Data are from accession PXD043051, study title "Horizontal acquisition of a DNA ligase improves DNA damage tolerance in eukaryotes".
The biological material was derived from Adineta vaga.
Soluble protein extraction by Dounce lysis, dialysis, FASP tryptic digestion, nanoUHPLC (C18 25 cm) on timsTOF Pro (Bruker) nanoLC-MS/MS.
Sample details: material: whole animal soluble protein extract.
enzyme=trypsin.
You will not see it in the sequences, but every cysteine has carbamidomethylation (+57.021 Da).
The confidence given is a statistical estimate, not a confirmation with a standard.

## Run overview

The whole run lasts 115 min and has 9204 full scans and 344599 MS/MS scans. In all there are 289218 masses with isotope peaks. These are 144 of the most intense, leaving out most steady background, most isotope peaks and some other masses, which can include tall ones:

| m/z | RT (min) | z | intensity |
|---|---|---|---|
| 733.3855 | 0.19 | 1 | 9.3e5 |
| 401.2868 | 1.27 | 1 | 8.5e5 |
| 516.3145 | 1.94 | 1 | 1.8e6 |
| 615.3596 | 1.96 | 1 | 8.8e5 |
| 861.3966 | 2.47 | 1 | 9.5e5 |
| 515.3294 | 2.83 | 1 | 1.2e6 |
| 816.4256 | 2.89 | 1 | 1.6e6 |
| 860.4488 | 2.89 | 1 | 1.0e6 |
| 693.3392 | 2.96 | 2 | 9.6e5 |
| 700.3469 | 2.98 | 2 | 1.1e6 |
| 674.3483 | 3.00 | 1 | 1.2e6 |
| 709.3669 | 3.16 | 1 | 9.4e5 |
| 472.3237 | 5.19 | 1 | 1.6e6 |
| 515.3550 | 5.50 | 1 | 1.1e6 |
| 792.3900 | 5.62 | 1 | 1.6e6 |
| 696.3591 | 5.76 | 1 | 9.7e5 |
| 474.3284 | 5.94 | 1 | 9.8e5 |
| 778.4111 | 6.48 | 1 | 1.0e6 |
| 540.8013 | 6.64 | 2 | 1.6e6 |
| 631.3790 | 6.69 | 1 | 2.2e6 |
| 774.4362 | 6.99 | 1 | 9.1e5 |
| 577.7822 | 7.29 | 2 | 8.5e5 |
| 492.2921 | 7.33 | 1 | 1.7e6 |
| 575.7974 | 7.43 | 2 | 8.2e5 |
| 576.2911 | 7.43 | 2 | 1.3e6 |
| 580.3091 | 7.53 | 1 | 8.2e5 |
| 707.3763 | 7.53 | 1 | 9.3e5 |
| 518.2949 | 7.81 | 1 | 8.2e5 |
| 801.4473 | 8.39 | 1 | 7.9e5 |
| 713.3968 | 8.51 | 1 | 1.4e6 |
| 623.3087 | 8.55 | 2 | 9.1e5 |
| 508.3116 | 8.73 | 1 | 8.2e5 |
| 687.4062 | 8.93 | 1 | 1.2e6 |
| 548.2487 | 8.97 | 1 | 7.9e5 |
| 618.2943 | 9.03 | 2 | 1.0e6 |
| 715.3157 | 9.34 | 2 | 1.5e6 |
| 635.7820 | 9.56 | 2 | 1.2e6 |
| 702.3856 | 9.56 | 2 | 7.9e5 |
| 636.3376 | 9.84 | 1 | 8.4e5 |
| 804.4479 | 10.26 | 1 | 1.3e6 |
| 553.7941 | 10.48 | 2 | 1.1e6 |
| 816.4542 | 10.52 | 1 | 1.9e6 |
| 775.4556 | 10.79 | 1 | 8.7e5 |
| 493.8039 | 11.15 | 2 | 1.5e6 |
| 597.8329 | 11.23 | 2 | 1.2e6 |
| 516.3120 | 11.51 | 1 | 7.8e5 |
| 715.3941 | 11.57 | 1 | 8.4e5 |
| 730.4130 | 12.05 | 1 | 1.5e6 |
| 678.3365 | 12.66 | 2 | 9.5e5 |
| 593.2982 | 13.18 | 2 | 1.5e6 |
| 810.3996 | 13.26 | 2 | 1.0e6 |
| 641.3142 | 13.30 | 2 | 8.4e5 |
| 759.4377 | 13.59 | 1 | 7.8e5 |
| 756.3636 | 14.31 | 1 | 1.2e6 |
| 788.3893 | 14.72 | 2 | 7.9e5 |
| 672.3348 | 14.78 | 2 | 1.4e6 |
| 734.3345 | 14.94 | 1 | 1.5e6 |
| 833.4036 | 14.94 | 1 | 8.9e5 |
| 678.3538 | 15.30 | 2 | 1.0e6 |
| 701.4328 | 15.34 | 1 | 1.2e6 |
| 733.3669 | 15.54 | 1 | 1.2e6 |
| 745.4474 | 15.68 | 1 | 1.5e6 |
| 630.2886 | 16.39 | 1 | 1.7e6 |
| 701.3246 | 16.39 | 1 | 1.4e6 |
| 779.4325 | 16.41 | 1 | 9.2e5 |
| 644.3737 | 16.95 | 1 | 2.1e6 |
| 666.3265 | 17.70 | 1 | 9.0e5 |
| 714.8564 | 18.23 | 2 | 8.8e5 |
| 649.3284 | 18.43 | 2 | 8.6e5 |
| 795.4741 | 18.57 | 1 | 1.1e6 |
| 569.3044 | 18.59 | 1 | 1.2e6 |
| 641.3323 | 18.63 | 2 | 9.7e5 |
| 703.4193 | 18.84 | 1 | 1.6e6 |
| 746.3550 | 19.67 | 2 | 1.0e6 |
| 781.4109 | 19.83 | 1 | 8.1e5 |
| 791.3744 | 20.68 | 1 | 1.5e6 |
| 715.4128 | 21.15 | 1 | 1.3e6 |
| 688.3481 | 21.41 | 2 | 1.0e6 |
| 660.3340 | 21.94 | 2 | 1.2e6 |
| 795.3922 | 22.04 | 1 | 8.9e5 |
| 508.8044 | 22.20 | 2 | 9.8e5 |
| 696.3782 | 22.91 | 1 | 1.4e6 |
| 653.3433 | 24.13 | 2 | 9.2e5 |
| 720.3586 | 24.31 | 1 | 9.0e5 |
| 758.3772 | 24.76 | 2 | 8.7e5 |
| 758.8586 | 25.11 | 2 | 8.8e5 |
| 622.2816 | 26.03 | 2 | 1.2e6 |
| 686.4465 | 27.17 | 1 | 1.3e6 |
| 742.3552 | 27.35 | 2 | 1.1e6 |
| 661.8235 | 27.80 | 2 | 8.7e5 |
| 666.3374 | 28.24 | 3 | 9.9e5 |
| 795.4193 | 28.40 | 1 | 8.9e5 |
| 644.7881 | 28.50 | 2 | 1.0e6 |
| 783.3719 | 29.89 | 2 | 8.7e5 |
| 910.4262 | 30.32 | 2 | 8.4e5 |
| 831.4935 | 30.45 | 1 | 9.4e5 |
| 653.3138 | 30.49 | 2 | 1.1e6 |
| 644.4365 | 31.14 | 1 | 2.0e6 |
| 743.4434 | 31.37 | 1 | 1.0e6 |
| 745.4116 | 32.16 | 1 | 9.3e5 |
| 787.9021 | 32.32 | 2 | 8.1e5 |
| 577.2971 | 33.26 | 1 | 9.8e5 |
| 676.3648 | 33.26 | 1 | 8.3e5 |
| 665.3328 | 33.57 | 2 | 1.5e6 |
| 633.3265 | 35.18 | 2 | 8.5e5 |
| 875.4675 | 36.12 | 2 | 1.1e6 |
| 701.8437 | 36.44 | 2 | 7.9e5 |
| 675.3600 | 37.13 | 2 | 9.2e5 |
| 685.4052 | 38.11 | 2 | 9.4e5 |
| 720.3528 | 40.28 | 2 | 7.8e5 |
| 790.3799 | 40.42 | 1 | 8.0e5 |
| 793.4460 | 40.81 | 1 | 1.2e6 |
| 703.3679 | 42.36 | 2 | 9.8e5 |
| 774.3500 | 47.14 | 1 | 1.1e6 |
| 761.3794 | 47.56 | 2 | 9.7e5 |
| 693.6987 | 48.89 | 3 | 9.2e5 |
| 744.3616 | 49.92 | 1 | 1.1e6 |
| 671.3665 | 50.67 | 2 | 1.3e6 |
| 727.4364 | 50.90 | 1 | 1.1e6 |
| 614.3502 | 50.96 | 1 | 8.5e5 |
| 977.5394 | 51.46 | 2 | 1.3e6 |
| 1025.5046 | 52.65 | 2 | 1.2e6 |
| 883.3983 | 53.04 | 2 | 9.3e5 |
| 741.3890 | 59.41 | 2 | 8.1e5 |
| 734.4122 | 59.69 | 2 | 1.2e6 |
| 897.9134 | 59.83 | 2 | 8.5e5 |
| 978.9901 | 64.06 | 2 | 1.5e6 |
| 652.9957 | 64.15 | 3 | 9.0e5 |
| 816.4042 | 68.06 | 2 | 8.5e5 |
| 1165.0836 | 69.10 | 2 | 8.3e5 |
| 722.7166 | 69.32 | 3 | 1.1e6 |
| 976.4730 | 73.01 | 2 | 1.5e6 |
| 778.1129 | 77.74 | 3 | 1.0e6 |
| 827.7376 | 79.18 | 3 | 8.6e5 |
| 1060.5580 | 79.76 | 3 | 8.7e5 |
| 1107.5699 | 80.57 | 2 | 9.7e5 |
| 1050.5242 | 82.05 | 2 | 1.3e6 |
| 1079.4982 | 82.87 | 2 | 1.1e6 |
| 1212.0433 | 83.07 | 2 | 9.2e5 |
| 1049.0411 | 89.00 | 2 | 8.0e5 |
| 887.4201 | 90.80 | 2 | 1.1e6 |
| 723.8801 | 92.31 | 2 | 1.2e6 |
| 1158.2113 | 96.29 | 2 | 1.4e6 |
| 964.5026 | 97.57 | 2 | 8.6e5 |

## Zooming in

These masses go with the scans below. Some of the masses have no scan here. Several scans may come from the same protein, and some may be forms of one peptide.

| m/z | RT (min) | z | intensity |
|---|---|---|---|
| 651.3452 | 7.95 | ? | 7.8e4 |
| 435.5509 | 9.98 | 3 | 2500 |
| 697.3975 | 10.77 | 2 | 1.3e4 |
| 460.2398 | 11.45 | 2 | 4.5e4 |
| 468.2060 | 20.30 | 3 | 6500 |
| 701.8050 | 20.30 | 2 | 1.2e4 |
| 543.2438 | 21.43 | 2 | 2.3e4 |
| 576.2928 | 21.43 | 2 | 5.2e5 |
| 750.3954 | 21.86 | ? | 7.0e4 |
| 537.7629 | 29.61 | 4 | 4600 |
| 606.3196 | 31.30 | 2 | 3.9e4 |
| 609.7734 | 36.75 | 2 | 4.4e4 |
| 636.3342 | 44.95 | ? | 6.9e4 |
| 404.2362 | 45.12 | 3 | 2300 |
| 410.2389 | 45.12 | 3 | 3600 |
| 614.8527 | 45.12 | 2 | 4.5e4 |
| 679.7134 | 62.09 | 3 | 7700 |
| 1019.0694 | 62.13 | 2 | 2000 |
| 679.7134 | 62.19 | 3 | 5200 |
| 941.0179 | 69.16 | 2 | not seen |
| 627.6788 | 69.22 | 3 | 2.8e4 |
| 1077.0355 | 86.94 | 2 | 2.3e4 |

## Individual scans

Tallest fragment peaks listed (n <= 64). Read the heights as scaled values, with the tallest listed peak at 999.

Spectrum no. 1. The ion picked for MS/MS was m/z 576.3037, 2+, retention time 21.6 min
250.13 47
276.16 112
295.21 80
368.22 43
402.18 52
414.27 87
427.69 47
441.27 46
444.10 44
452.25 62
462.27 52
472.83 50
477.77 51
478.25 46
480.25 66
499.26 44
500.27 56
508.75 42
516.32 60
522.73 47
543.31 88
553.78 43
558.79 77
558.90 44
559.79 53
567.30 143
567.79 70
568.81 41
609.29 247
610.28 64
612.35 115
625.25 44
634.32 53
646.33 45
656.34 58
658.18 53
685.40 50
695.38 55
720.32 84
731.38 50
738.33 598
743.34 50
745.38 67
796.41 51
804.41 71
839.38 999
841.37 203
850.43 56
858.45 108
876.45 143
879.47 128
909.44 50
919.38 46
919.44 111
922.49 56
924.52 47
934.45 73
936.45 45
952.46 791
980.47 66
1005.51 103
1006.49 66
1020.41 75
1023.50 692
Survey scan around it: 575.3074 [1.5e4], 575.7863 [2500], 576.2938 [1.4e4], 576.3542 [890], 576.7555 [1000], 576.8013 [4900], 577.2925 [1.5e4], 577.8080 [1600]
Top candidate: KALTEMAMTR - 99%
Protein: Sidoreflexin (XAT740_LOCUS43849, A0A815XXB8, Adineta ricciae)
Annotation: 295.21 = b3-H2O, 414.27 = b4, 478.25 = y4, 543.31 = b5, 567.30 = precursor-H2O^2, 567.79 = precursor-NH3^2, 609.29 = y5, 656.34 = b6-H2O, 720.32 = y6-H2O, 738.33 = y6, 839.38 = y7, 934.45 = y8-H2O, 952.46 = y8, 1023.50 = y9

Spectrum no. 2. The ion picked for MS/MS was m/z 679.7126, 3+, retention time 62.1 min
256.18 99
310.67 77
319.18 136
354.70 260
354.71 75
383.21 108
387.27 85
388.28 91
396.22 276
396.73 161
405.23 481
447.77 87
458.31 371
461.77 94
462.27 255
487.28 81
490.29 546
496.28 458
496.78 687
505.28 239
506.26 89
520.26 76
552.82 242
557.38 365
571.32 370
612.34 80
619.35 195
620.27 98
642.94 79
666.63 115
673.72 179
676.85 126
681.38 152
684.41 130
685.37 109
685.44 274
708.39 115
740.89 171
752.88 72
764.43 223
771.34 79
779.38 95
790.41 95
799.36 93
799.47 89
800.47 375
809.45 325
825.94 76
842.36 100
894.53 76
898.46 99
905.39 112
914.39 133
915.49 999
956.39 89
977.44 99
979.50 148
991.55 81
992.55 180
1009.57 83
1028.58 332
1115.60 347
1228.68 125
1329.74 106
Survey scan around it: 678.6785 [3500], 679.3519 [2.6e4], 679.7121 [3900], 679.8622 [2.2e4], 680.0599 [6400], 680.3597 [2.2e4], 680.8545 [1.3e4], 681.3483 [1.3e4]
Top candidate: RVPHFATLSIDDQVALVR - 99%
Protein: Retinoid X receptor (EDS130_LOCUS470, A0A813MRG6, Adineta ricciae)
Annotation: 256.18 = b2, 310.67 = b5-NH3^2, 319.18 = b5^2, 354.70 = b6^2, 387.27 = y3, 396.22 = b7-H2O^2, 405.23 = b7^2, 458.31 = y4, 461.77 = b8^2, 490.29 = b4, 496.28 = b9-H2O^2, 505.28 = b9^2, 552.82 = b10-H2O^2, 557.38 = y5, 619.35 = b11^2, 673.72 = precursor-H2O^3, 676.85 = b12^2, 685.44 = y6, 708.39 = b6, 740.89 = b13^2, 790.41 = b14^2, 800.47 = y7, 809.45 = b7, 825.94 = b15^2, 898.46 = y8-NH3, 915.49 = y8, 991.55 = b9-H2O, 1009.57 = b9, 1028.58 = y9, 1115.60 = y10, 1228.68 = y11, 1329.74 = y12

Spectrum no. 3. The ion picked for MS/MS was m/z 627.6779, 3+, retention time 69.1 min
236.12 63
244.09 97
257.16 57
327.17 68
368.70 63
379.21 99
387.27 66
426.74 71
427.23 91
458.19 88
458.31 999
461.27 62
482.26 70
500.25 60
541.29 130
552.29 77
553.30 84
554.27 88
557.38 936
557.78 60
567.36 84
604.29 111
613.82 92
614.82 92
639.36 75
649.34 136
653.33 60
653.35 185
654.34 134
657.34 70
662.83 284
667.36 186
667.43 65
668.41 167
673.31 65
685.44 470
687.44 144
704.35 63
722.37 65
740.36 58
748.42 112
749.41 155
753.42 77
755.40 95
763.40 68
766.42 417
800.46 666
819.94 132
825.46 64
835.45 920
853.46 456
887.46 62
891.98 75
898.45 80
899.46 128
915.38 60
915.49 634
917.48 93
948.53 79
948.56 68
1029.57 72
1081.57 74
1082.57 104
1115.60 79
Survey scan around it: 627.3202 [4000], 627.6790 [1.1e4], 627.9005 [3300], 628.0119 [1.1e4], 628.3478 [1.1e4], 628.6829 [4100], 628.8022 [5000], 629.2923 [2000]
Compared with scan 2, the neutral mass is about 156.10 Da lighter. Recurring here: scan 2's y3, y4, y5, y6, y7, y8 and y10. Moved by the same mass, divided by the ion's charge: that scan's b6 to 552.29 (b5 here), b7 to 653.35 (b6 here), b7^2 to 327.17 (b6^2 here), b9 to 853.46 (b8 here), b9^2 to 427.23 (b8^2 here).
Top candidate: VPHFATLSIDDQVALVR - 99%
Protein: Retinoid X receptor (EDS130_LOCUS470, A0A813MRG6, Adineta ricciae)
Annotation: 244.09 = internal DQ, 257.16 = y2-NH3, 327.17 = b6^2, 387.27 = y3, 427.23 = b8^2, 458.19 = internal DDQV, 458.31 = y4, 541.29 = b10^2, 552.29 = b5, 554.27 = internal PHFAT, 557.38 = y5, 653.35 = b6, 662.83 = b12^2, 667.36 = internal PHFATL, 668.41 = y6-NH3, 685.44 = y6, 748.42 = b7-H2O, 766.42 = b7, 800.46 = y7, 825.46 = a8, 835.45 = b8-H2O, 853.46 = b8, 898.45 = y8-NH3, 915.49 = y8, 948.53 = b9-H2O, 1081.57 = b10, 1115.60 = y10

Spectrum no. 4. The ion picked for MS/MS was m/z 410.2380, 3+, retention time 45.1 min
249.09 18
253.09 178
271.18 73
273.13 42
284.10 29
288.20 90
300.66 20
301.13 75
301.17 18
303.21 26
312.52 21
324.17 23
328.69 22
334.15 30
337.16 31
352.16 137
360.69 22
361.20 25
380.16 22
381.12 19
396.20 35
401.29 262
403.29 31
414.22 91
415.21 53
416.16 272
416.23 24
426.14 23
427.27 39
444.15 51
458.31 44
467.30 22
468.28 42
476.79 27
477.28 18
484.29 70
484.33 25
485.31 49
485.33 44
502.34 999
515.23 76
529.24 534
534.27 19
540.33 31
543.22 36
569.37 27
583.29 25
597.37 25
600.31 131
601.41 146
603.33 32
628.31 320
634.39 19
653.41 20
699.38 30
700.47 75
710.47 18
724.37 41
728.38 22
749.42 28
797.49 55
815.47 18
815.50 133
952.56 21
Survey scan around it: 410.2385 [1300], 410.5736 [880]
Top candidate: LYHDVVTILR - 65%; LYHDVVTIIR - 35%
Protein: Retinoid X receptor (EDS130_LOCUS470, A0A813MRG6, Adineta ricciae)
Annotation under the best match: 253.09 = internal HD, 271.18 = y2-NH3, 273.13 = internal YH-CO, 288.20 = y2, 301.13 = internal YH, 352.16 = internal HDV, 396.20 = b3-H2O, 401.29 = y3, 414.22 = b3, 416.16 = internal YHD, 476.79 = y8^2, 484.33 = y4-H2O, 485.31 = y4-NH3, 502.34 = y4, 515.23 = internal YHDV, 529.24 = b4, 600.31 = a5, 601.41 = y5, 628.31 = b5, 700.47 = y6, 797.49 = y7-H2O, 815.50 = y7, 952.56 = y8

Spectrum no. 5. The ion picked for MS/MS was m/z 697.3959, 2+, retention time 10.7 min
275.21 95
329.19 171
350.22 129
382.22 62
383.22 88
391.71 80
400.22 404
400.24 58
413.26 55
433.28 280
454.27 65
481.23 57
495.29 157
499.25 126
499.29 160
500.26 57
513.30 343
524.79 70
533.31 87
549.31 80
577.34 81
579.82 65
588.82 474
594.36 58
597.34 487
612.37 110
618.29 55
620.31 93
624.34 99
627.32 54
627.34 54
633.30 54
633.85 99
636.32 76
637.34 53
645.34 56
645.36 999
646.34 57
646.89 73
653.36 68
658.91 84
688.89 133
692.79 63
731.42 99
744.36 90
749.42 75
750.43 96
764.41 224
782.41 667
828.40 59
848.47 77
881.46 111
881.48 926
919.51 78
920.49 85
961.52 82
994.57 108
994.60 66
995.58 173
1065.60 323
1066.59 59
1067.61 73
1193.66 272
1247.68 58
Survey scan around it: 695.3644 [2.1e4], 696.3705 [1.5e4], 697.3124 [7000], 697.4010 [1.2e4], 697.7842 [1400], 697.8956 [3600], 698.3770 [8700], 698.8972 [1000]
Top candidate: TVQAIVHPDTGKK - 99%
Protein: Sidoreflexin (XAT740_LOCUS43849, A0A815XXB8, Adineta ricciae)
Annotation: 275.21 = y2, 329.19 = b3, 382.22 = b4-H2O, 391.71 = y7^2, 400.22 = b4, 433.28 = y4, 495.29 = b5-H2O, 513.30 = b5, 524.79 = y10-NH3^2, 533.31 = y10^2, 588.82 = y11-NH3^2, 594.36 = b6-H2O, 597.34 = y11^2, 612.37 = b6, 624.34 = b12^2, 627.34 = y6-H2O, 645.36 = y6, 688.89 = precursor-NH3^2, 731.42 = b7-H2O, 749.42 = b7, 764.41 = y7-H2O, 782.41 = y7, 881.48 = y8, 961.52 = b9, 994.57 = y9, 1065.60 = y10, 1193.66 = y11, 1247.68 = b12

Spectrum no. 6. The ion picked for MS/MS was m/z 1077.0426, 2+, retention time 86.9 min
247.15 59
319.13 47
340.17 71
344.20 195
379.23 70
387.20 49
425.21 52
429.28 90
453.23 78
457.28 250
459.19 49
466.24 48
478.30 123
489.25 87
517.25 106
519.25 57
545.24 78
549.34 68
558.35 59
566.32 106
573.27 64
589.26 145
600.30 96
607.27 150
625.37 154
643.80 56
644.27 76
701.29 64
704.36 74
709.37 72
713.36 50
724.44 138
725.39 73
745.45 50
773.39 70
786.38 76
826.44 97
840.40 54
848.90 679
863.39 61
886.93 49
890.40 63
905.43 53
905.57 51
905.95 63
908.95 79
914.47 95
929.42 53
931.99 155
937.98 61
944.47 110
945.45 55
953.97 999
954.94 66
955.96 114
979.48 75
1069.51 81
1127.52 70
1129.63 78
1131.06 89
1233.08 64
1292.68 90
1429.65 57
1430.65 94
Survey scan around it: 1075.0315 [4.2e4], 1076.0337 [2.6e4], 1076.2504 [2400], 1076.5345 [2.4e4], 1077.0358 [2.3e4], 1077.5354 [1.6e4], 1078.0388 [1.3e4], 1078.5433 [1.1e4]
Top candidate: FVPLPAVACASTCNVLFMR - 90%
Protein: Sidoreflexin (XAT740_LOCUS43849, A0A815XXB8, Adineta ricciae)
Annotation: 247.15 = b2, 344.20 = b3, 429.28 = a4, 453.23 = y3, 457.28 = b4, 478.30 = internal PLPAV, 549.34 = internal PLPAVA, 566.32 = y4, 625.37 = b6, 724.44 = b7, 840.40 = y15-NH3^2, 848.90 = y15^2, 905.43 = y16^2, 945.45 = y17-NH3^2, 953.97 = y17^2, 1127.52 = y9, 1429.65 = y12, 1430.65 = y12+i

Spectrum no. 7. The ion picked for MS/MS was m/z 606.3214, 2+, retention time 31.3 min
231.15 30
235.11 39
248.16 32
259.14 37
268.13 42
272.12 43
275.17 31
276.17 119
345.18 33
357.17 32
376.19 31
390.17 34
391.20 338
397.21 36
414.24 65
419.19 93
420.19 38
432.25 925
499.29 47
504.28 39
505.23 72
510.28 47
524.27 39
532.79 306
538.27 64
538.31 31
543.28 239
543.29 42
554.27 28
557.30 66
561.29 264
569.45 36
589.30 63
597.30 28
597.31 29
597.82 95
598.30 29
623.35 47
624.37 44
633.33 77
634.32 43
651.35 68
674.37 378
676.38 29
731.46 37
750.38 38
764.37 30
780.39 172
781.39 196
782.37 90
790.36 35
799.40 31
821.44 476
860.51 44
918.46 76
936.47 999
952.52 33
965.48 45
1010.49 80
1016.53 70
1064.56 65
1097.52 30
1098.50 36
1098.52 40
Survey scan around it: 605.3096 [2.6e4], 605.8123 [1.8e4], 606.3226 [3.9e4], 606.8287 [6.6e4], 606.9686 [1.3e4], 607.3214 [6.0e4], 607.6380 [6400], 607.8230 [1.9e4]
Top candidate: FKDFIEPSTK - 99%
Protein: Uncharacterized protein (EDS130_LOCUS10596, A0A814AU15, Adineta ricciae)
Annotation: 248.16 = y2, 259.14 = b2-NH3, 276.17 = b2, 376.19 = internal DFI, 391.20 = b3, 414.24 = y4-H2O, 432.25 = y4, 504.28 = internal KDFI, 505.23 = internal DFIE, 510.28 = a4, 524.27 = y9-NH3^2, 532.79 = y9^2, 538.27 = b4, 543.28 = y5-H2O, 561.29 = y5, 597.31 = precursor-H2O^2, 623.35 = a5, 634.32 = b5-NH3, 651.35 = b5, 674.37 = y6, 780.39 = b6, 821.44 = y7, 918.46 = y8-H2O, 936.47 = y8, 1064.56 = y9

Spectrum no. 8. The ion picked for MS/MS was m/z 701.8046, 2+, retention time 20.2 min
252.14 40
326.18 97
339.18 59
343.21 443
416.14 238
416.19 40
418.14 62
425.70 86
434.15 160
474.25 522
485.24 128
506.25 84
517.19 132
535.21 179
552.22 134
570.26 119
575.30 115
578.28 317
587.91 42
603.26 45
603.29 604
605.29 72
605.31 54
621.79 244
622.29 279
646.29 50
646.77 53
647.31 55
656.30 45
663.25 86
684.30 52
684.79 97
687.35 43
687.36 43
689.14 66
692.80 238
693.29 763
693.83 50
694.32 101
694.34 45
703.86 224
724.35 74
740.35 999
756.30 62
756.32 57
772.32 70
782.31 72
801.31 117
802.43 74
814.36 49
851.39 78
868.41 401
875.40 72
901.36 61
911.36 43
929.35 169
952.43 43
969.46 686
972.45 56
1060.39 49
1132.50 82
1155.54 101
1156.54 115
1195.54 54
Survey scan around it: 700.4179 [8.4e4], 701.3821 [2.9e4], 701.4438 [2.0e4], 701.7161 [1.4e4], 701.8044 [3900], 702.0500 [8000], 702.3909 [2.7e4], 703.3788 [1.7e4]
Top candidate: CSWTQHEMPAR - 99%
Protein: Uncharacterized protein (EDS130_LOCUS10596, A0A814AU15, Adineta ricciae)
Annotation: 326.18 = y3-NH3, 343.21 = y3, 416.14 = b3-H2O, 416.19 = internal WTQ, 425.70 = y7-H2O^2, 434.15 = b3, 474.25 = y4, 485.24 = y8^2, 517.19 = b4-H2O, 535.21 = b4, 578.28 = y9^2, 603.29 = y5, 621.79 = y10^2, 622.29 = y10^2+i, 663.25 = b5, 692.80 = precursor-H2O^2, 693.29 = precursor-NH3^2, 740.35 = y6, 782.31 = b6-H2O, 851.39 = y7-NH3, 868.41 = y7, 901.36 = a7, 911.36 = b7-H2O, 929.35 = b7, 952.43 = y8-NH3, 969.46 = y8, 1060.39 = b8, 1155.54 = y9, 1156.54 = y9+i

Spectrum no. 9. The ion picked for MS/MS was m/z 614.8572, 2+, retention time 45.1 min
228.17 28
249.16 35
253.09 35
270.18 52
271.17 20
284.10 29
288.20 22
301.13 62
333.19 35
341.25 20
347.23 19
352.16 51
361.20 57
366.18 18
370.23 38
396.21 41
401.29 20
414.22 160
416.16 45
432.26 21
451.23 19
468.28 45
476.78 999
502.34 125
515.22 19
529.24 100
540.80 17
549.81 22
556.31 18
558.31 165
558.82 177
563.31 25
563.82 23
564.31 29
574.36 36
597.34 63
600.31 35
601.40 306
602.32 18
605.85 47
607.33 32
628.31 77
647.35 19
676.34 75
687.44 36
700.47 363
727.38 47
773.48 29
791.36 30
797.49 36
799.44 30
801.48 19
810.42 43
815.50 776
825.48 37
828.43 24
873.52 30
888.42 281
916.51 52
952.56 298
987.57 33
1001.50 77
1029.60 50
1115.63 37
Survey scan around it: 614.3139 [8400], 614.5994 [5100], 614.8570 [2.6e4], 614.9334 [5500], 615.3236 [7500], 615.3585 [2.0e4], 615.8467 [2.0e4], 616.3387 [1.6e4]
Top candidate: LYHDVVTILR - 65%; LYHDVVTIIR - 35%
Protein: Retinoid X receptor (EDS130_LOCUS470, A0A813MRG6, Adineta ricciae)
Annotation under the best match: 249.16 = a2, 253.09 = internal HD, 271.17 = y2-NH3, 288.20 = y2, 301.13 = internal YH, 352.16 = internal HDV, 396.21 = b3-H2O, 401.29 = y3, 414.22 = b3, 416.16 = internal YHD, 451.23 = internal HDVV, 476.78 = y8^2, 502.34 = y4, 515.22 = internal YHDV, 529.24 = b4, 549.81 = y9-NH3^2, 558.31 = y9^2, 558.82 = y9^2+i, 600.31 = a5, 601.40 = y5, 605.85 = precursor-H2O^2, 628.31 = b5, 700.47 = y6, 727.38 = b6, 797.49 = y7-H2O, 810.42 = b7-H2O, 815.50 = y7, 828.43 = b7, 952.56 = y8, 1115.63 = y9

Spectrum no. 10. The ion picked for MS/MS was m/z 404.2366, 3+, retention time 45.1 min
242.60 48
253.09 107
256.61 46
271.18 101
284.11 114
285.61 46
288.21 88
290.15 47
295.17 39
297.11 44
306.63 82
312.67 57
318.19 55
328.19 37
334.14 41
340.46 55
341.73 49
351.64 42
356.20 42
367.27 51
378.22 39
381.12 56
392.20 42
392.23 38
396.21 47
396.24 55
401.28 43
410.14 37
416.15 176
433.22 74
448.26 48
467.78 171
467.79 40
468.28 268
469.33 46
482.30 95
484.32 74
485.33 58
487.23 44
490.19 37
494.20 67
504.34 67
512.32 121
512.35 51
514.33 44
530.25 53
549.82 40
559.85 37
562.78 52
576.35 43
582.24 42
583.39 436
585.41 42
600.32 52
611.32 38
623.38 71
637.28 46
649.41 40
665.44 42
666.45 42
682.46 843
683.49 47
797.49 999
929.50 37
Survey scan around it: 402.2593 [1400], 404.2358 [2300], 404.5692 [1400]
Top candidate: LYHDVVT(-h2o)IIR - 65%; LYHDVVT(-h2o)ILR - 25%
Protein: Retinoid X receptor (EDS130_LOCUS470, A0A813MRG6, Adineta ricciae)
Annotation under the best match: 253.09 = internal HD, 271.18 = y2-NH3, 288.21 = y2, 341.73 = y6^2, 396.21 = b3-H2O, 416.15 = internal YHD, 467.78 = y8^2, 484.32 = y4, 583.39 = y5, 665.44 = y6-NH3, 682.46 = y6, 797.49 = y7

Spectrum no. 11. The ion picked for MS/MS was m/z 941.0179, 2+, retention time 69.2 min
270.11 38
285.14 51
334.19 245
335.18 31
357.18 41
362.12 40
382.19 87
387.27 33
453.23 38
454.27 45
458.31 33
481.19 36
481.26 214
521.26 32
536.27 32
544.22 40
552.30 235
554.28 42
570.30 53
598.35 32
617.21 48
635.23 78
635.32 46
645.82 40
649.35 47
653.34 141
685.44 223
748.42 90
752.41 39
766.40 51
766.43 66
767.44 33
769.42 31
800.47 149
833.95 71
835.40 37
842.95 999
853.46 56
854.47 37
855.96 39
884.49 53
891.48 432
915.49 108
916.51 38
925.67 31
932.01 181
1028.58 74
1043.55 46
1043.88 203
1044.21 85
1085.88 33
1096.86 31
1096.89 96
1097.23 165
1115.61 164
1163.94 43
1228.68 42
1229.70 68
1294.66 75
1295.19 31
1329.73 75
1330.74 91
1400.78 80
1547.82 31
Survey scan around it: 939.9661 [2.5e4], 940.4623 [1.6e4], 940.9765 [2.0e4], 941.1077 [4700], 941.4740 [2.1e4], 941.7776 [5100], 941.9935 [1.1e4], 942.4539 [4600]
Same neutral mass as scan 3, at another charge and at about the same time. The peaks in common include scan 3's b7, b8, y3, y4, y6, y7, y8 and y10.
Top candidate: VPHFATLSIDDQVALVR - 99%
Protein: Retinoid X receptor (EDS130_LOCUS470, A0A813MRG6, Adineta ricciae)
Annotation: 285.14 = internal HF, 334.19 = b3, 382.19 = internal PHF, 387.27 = y3, 458.31 = y4, 481.26 = b4, 552.30 = b5, 635.32 = b6-H2O, 653.34 = b6, 685.44 = y6, 748.42 = b7-H2O, 766.43 = b7, 800.47 = y7, 833.95 = y15-H2O^2, 842.95 = y15^2, 853.46 = b8, 891.48 = y16^2, 915.49 = y8, 932.01 = precursor-H2O^2, 1028.58 = y9, 1115.61 = y10, 1228.68 = y11, 1329.73 = y12, 1330.74 = y12+i, 1400.78 = y13, 1547.82 = y14

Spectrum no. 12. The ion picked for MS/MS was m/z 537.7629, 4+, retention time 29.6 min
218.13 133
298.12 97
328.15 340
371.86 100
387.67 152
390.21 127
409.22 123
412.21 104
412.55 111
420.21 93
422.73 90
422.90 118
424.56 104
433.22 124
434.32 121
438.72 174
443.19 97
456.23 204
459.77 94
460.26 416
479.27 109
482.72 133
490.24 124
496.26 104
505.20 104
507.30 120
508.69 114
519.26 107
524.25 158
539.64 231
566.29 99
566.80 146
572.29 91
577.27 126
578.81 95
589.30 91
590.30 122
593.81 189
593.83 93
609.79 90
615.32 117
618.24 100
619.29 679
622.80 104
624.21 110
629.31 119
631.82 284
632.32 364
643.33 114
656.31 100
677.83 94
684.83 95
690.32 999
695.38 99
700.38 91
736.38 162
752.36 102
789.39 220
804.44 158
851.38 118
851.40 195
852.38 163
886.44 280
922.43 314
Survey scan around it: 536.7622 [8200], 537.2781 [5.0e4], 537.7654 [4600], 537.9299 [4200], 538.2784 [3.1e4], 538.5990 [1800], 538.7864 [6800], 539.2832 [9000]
Top candidate: none found

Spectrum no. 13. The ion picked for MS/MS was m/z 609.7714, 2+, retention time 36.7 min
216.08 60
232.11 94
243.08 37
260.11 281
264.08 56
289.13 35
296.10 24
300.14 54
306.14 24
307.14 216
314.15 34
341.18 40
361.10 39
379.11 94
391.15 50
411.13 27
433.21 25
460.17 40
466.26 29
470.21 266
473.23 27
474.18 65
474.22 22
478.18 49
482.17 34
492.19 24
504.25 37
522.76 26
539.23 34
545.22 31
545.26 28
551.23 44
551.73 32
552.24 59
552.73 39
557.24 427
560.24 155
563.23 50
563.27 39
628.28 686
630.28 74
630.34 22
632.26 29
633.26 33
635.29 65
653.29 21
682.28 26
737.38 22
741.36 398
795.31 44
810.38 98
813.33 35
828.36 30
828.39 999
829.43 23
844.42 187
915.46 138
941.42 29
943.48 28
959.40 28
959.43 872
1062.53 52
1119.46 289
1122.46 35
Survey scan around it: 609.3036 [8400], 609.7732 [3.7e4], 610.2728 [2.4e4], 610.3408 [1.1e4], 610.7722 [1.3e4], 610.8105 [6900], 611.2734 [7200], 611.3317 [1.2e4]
Top candidate: VCMSLASYCK - 99%
Protein: Retinoid X receptor (EDS130_LOCUS470, A0A813MRG6, Adineta ricciae)
Annotation: 232.11 = a2, 260.11 = b2, 289.13 = y2-H2O, 307.14 = y2, 361.10 = internal CMS-H2O, 379.11 = internal CMS, 391.15 = b3, 411.13 = internal SYC, 460.17 = b4-H2O, 470.21 = y3, 478.18 = b4, 482.17 = internal ASYC, 492.19 = internal CMSL, 539.23 = y4-H2O, 551.23 = y9-H2O^2, 551.73 = y9-NH3^2, 557.24 = y4, 560.24 = y9^2, 628.28 = y5, 741.36 = y6, 810.38 = y7-H2O, 828.39 = y7, 941.42 = y8-H2O, 959.43 = y8, 1119.46 = y9

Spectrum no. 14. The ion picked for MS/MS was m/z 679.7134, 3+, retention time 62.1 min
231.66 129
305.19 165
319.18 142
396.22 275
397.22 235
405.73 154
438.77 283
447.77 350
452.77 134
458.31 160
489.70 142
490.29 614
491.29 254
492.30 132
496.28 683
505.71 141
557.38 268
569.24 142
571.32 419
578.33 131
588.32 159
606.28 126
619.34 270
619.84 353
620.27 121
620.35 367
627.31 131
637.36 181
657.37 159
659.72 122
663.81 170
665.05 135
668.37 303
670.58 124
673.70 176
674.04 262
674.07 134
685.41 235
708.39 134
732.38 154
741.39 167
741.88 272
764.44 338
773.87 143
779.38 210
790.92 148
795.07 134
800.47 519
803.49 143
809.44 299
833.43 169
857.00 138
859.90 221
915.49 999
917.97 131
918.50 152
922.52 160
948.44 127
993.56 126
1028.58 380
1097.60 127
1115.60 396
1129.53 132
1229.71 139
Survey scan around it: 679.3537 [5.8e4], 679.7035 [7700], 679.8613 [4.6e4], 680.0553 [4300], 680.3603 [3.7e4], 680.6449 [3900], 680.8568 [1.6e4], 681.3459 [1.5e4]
Same precursor as scan 2 and at about the same time. Recurring here: that scan's b7, b11^2, y4, y5, y7, y8, y9 and y10.
Top candidate: RVPHFATLSIDDQVALVR - 99%
Protein: Retinoid X receptor (EDS130_LOCUS470, A0A813MRG6, Adineta ricciae)
Annotation: 319.18 = b5^2, 396.22 = b7-H2O^2, 452.77 = b8-H2O^2, 458.31 = y4, 490.29 = b4, 496.28 = b9-H2O^2, 557.38 = y5, 619.34 = b11^2, 619.84 = b11^2+i, 620.35 = b11^2+2i, 637.36 = b5, 673.70 = precursor-H2O^3, 674.04 = precursor-NH3^3, 708.39 = b6, 732.38 = b13-NH3^2, 800.47 = y7, 809.44 = b7, 915.49 = y8, 922.52 = b8, 1028.58 = y9, 1097.60 = y10-H2O, 1115.60 = y10

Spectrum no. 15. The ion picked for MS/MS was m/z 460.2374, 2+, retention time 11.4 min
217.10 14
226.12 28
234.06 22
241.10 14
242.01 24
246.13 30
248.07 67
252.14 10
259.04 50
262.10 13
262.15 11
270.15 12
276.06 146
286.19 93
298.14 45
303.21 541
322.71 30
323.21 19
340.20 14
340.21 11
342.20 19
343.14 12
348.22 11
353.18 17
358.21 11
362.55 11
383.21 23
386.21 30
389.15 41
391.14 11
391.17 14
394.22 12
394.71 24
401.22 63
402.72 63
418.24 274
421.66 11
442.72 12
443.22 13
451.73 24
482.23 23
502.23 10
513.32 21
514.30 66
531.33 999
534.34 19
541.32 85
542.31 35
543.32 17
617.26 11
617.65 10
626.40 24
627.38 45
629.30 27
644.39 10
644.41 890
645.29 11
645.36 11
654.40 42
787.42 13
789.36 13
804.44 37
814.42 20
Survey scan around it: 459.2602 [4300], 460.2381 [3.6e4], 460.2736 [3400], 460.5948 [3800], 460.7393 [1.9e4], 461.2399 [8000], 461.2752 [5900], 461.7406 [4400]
Top candidate: DCIIDKR - 99%
Protein: Retinoid X receptor (EDS130_LOCUS470, A0A813MRG6, Adineta ricciae)
Annotation: 248.07 = a2, 276.06 = b2, 286.19 = y2-NH3, 303.21 = y2, 322.71 = y5^2, 342.20 = internal IID, 389.15 = b3, 401.22 = y3-NH3, 402.72 = y6^2, 418.24 = y3, 451.73 = precursor-NH3^2, 502.23 = b4, 513.32 = y4-H2O, 514.30 = y4-NH3, 531.33 = y4, 617.26 = b5, 626.40 = y5-H2O, 627.38 = y5-NH3, 644.41 = y5, 787.42 = y6-NH3, 804.44 = y6

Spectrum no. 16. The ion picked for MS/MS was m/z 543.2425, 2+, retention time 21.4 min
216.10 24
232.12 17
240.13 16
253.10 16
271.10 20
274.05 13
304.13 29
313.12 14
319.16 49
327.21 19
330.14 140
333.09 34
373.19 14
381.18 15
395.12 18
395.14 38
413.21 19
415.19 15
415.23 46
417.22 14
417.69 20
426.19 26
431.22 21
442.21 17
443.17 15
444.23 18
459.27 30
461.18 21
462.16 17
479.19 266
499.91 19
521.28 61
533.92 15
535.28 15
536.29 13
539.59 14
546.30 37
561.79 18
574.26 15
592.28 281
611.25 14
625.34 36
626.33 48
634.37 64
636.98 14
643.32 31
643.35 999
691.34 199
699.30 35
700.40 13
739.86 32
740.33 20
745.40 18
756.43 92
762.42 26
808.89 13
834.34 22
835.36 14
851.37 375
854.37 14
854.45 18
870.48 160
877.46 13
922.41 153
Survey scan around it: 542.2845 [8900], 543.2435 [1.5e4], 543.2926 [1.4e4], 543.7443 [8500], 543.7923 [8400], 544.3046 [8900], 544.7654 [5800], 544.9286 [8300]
Top candidate: YACVICGDK - 99%
Protein: Retinoid X receptor (EDS130_LOCUS470, A0A813MRG6, Adineta ricciae)
Annotation: 319.16 = y3, 333.09 = internal CGD, 373.19 = internal CVI, 395.14 = b3, 426.19 = y7^2, 444.23 = internal ACVI, 461.18 = y4-H2O, 479.19 = y4, 592.28 = y5, 691.34 = y6, 834.34 = y7-NH3, 851.37 = y7, 922.41 = y8

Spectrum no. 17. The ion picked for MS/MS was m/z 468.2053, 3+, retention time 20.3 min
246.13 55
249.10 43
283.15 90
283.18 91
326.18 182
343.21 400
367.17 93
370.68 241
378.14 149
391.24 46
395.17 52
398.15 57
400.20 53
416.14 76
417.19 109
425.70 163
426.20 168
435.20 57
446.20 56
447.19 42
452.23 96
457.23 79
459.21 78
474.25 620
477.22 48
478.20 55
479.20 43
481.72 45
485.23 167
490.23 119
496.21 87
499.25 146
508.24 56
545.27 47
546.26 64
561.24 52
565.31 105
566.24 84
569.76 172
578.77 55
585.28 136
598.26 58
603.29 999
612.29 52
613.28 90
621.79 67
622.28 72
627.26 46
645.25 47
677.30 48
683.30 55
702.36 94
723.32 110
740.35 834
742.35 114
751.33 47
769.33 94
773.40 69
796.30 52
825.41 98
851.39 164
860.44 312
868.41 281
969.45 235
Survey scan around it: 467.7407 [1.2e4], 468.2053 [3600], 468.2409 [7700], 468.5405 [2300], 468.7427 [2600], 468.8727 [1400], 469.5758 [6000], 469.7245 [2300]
The same neutral mass as scan 8, at another charge and at about the same time. Recurring here: scan 8's y3, y4, y5, y6, y7, y8, y8^2 and y10^2.
Top candidate: CSWTQHEMPAR - 99%
Protein: Uncharacterized protein (EDS130_LOCUS10596, A0A814AU15, Adineta ricciae)
Annotation: 326.18 = y3-NH3, 343.21 = y3, 367.17 = internal TQH, 370.68 = y6^2, 395.17 = internal QHE, 398.15 = internal HEM, 416.14 = b3-H2O, 425.70 = y7-H2O^2, 426.20 = y7-NH3^2, 457.23 = y4-NH3, 474.25 = y4, 485.23 = y8^2, 496.21 = internal TQHE, 569.76 = y9-NH3^2, 585.28 = y5-H2O, 603.29 = y5, 613.28 = y10-NH3^2, 621.79 = y10^2, 622.28 = y10^2+i, 645.25 = b5-H2O, 723.32 = y6-NH3, 740.35 = y6, 851.39 = y7-NH3, 868.41 = y7, 969.45 = y8

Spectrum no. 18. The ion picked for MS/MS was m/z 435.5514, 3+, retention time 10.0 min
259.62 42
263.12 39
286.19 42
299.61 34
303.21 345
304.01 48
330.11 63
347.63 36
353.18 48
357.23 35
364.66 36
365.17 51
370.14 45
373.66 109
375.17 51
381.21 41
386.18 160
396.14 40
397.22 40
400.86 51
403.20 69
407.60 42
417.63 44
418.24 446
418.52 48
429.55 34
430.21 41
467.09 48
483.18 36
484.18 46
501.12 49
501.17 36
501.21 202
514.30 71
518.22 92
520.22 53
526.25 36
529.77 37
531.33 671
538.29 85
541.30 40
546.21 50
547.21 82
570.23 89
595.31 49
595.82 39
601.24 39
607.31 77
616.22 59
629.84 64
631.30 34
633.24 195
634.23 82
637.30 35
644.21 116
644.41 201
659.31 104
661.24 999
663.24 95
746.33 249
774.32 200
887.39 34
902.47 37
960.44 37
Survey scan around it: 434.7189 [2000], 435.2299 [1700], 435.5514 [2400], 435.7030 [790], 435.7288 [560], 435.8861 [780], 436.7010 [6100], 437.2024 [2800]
Compared with scan 15, the neutral mass is about 385.17 Da heavier. The peaks in common include scan 15's y2, y3, y4 and y5. Shifted by that mass, divided by the ion's charge: that scan's b2 to 661.24 (b5 here), b3 to 774.32 (b6 here), y6^2 to 595.31 (y9^2 here).
Top candidate: DNRDCIIDKR - 99%
Protein: Retinoid X receptor (EDS130_LOCUS470, A0A813MRG6, Adineta ricciae)
Annotation: 286.19 = y2-NH3, 303.21 = y2, 386.18 = b3, 418.24 = y3, 429.55 = precursor-H2O^3, 484.18 = b4-NH3, 501.21 = b4, 514.30 = y4-NH3, 529.77 = y8-NH3^2, 531.33 = y4, 538.29 = y8^2, 595.31 = y9^2, 633.24 = a5, 644.21 = b5-NH3, 644.41 = y5, 661.24 = b5, 746.33 = a6, 774.32 = b6

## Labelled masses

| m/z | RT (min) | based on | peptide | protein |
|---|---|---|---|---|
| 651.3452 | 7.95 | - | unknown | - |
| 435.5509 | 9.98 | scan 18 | DNRDCIIDKR | Retinoid X receptor (A0A813MRG6) |
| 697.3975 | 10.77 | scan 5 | TVQAIVHPDTGKK | Sidoreflexin (A0A815XXB8) |
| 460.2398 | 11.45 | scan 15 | DCIIDKR | Retinoid X receptor (A0A813MRG6) |
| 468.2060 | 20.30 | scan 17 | CSWTQHEMPAR | Uncharacterized protein (A0A814AU15) |
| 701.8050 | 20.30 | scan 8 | CSWTQHEMPAR | Uncharacterized protein (A0A814AU15) |
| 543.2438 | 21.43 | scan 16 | YACVICGDK | Retinoid X receptor (A0A813MRG6) |
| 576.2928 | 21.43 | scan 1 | KALTEMAMTR | Sidoreflexin (A0A815XXB8) |
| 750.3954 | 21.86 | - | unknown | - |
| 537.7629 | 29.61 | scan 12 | unknown | - |
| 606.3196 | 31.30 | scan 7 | FKDFIEPSTK | Uncharacterized protein (A0A814AU15) |
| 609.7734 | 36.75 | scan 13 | VCMSLASYCK | Retinoid X receptor (A0A813MRG6) |
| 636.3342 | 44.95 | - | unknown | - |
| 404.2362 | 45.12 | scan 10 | LYHDVVT(-h2o)IIR (I or L uncertain) | Retinoid X receptor (A0A813MRG6) |
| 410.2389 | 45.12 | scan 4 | LYHDVVTILR (I or L uncertain) | Retinoid X receptor (A0A813MRG6) |
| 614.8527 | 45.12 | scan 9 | LYHDVVTILR (I or L uncertain) | Retinoid X receptor (A0A813MRG6) |
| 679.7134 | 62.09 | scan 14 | RVPHFATLSIDDQVALVR | Retinoid X receptor (A0A813MRG6) |
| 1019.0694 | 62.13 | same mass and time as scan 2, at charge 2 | RVPHFATLSIDDQVALVR | Retinoid X receptor (A0A813MRG6) |
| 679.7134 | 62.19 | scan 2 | RVPHFATLSIDDQVALVR | Retinoid X receptor (A0A813MRG6) |
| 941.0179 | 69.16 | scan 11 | VPHFATLSIDDQVALVR | Retinoid X receptor (A0A813MRG6) |
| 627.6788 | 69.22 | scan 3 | VPHFATLSIDDQVALVR | Retinoid X receptor (A0A813MRG6) |
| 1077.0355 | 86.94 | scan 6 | FVPLPAVACASTCNVLFMR | Sidoreflexin (A0A815XXB8) |

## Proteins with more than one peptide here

- Scans 1, 5 and 6: 3 peptides of Sidoreflexin (XAT740_LOCUS43849, A0A815XXB8, Adineta ricciae). These scans cover residues 73-85, 185-203 and 230-239 of its 322 residues.
- Scans 2, 3, 4, 9, 10, 11, 13, 14, 15, 16 and 18: 8 peptides of Retinoid X receptor (EDS130_LOCUS470, A0A813MRG6, Adineta ricciae). These scans cover residues 120-128, 160-169, 277-294, 342-351 and 389-398 of its 449 residues.
- Scans 7, 8 and 17: 2 peptides of Uncharacterized protein (EDS130_LOCUS10596, A0A814AU15, Adineta ricciae). These scans cover residues 32-42 and 71-80 of its 246 residues.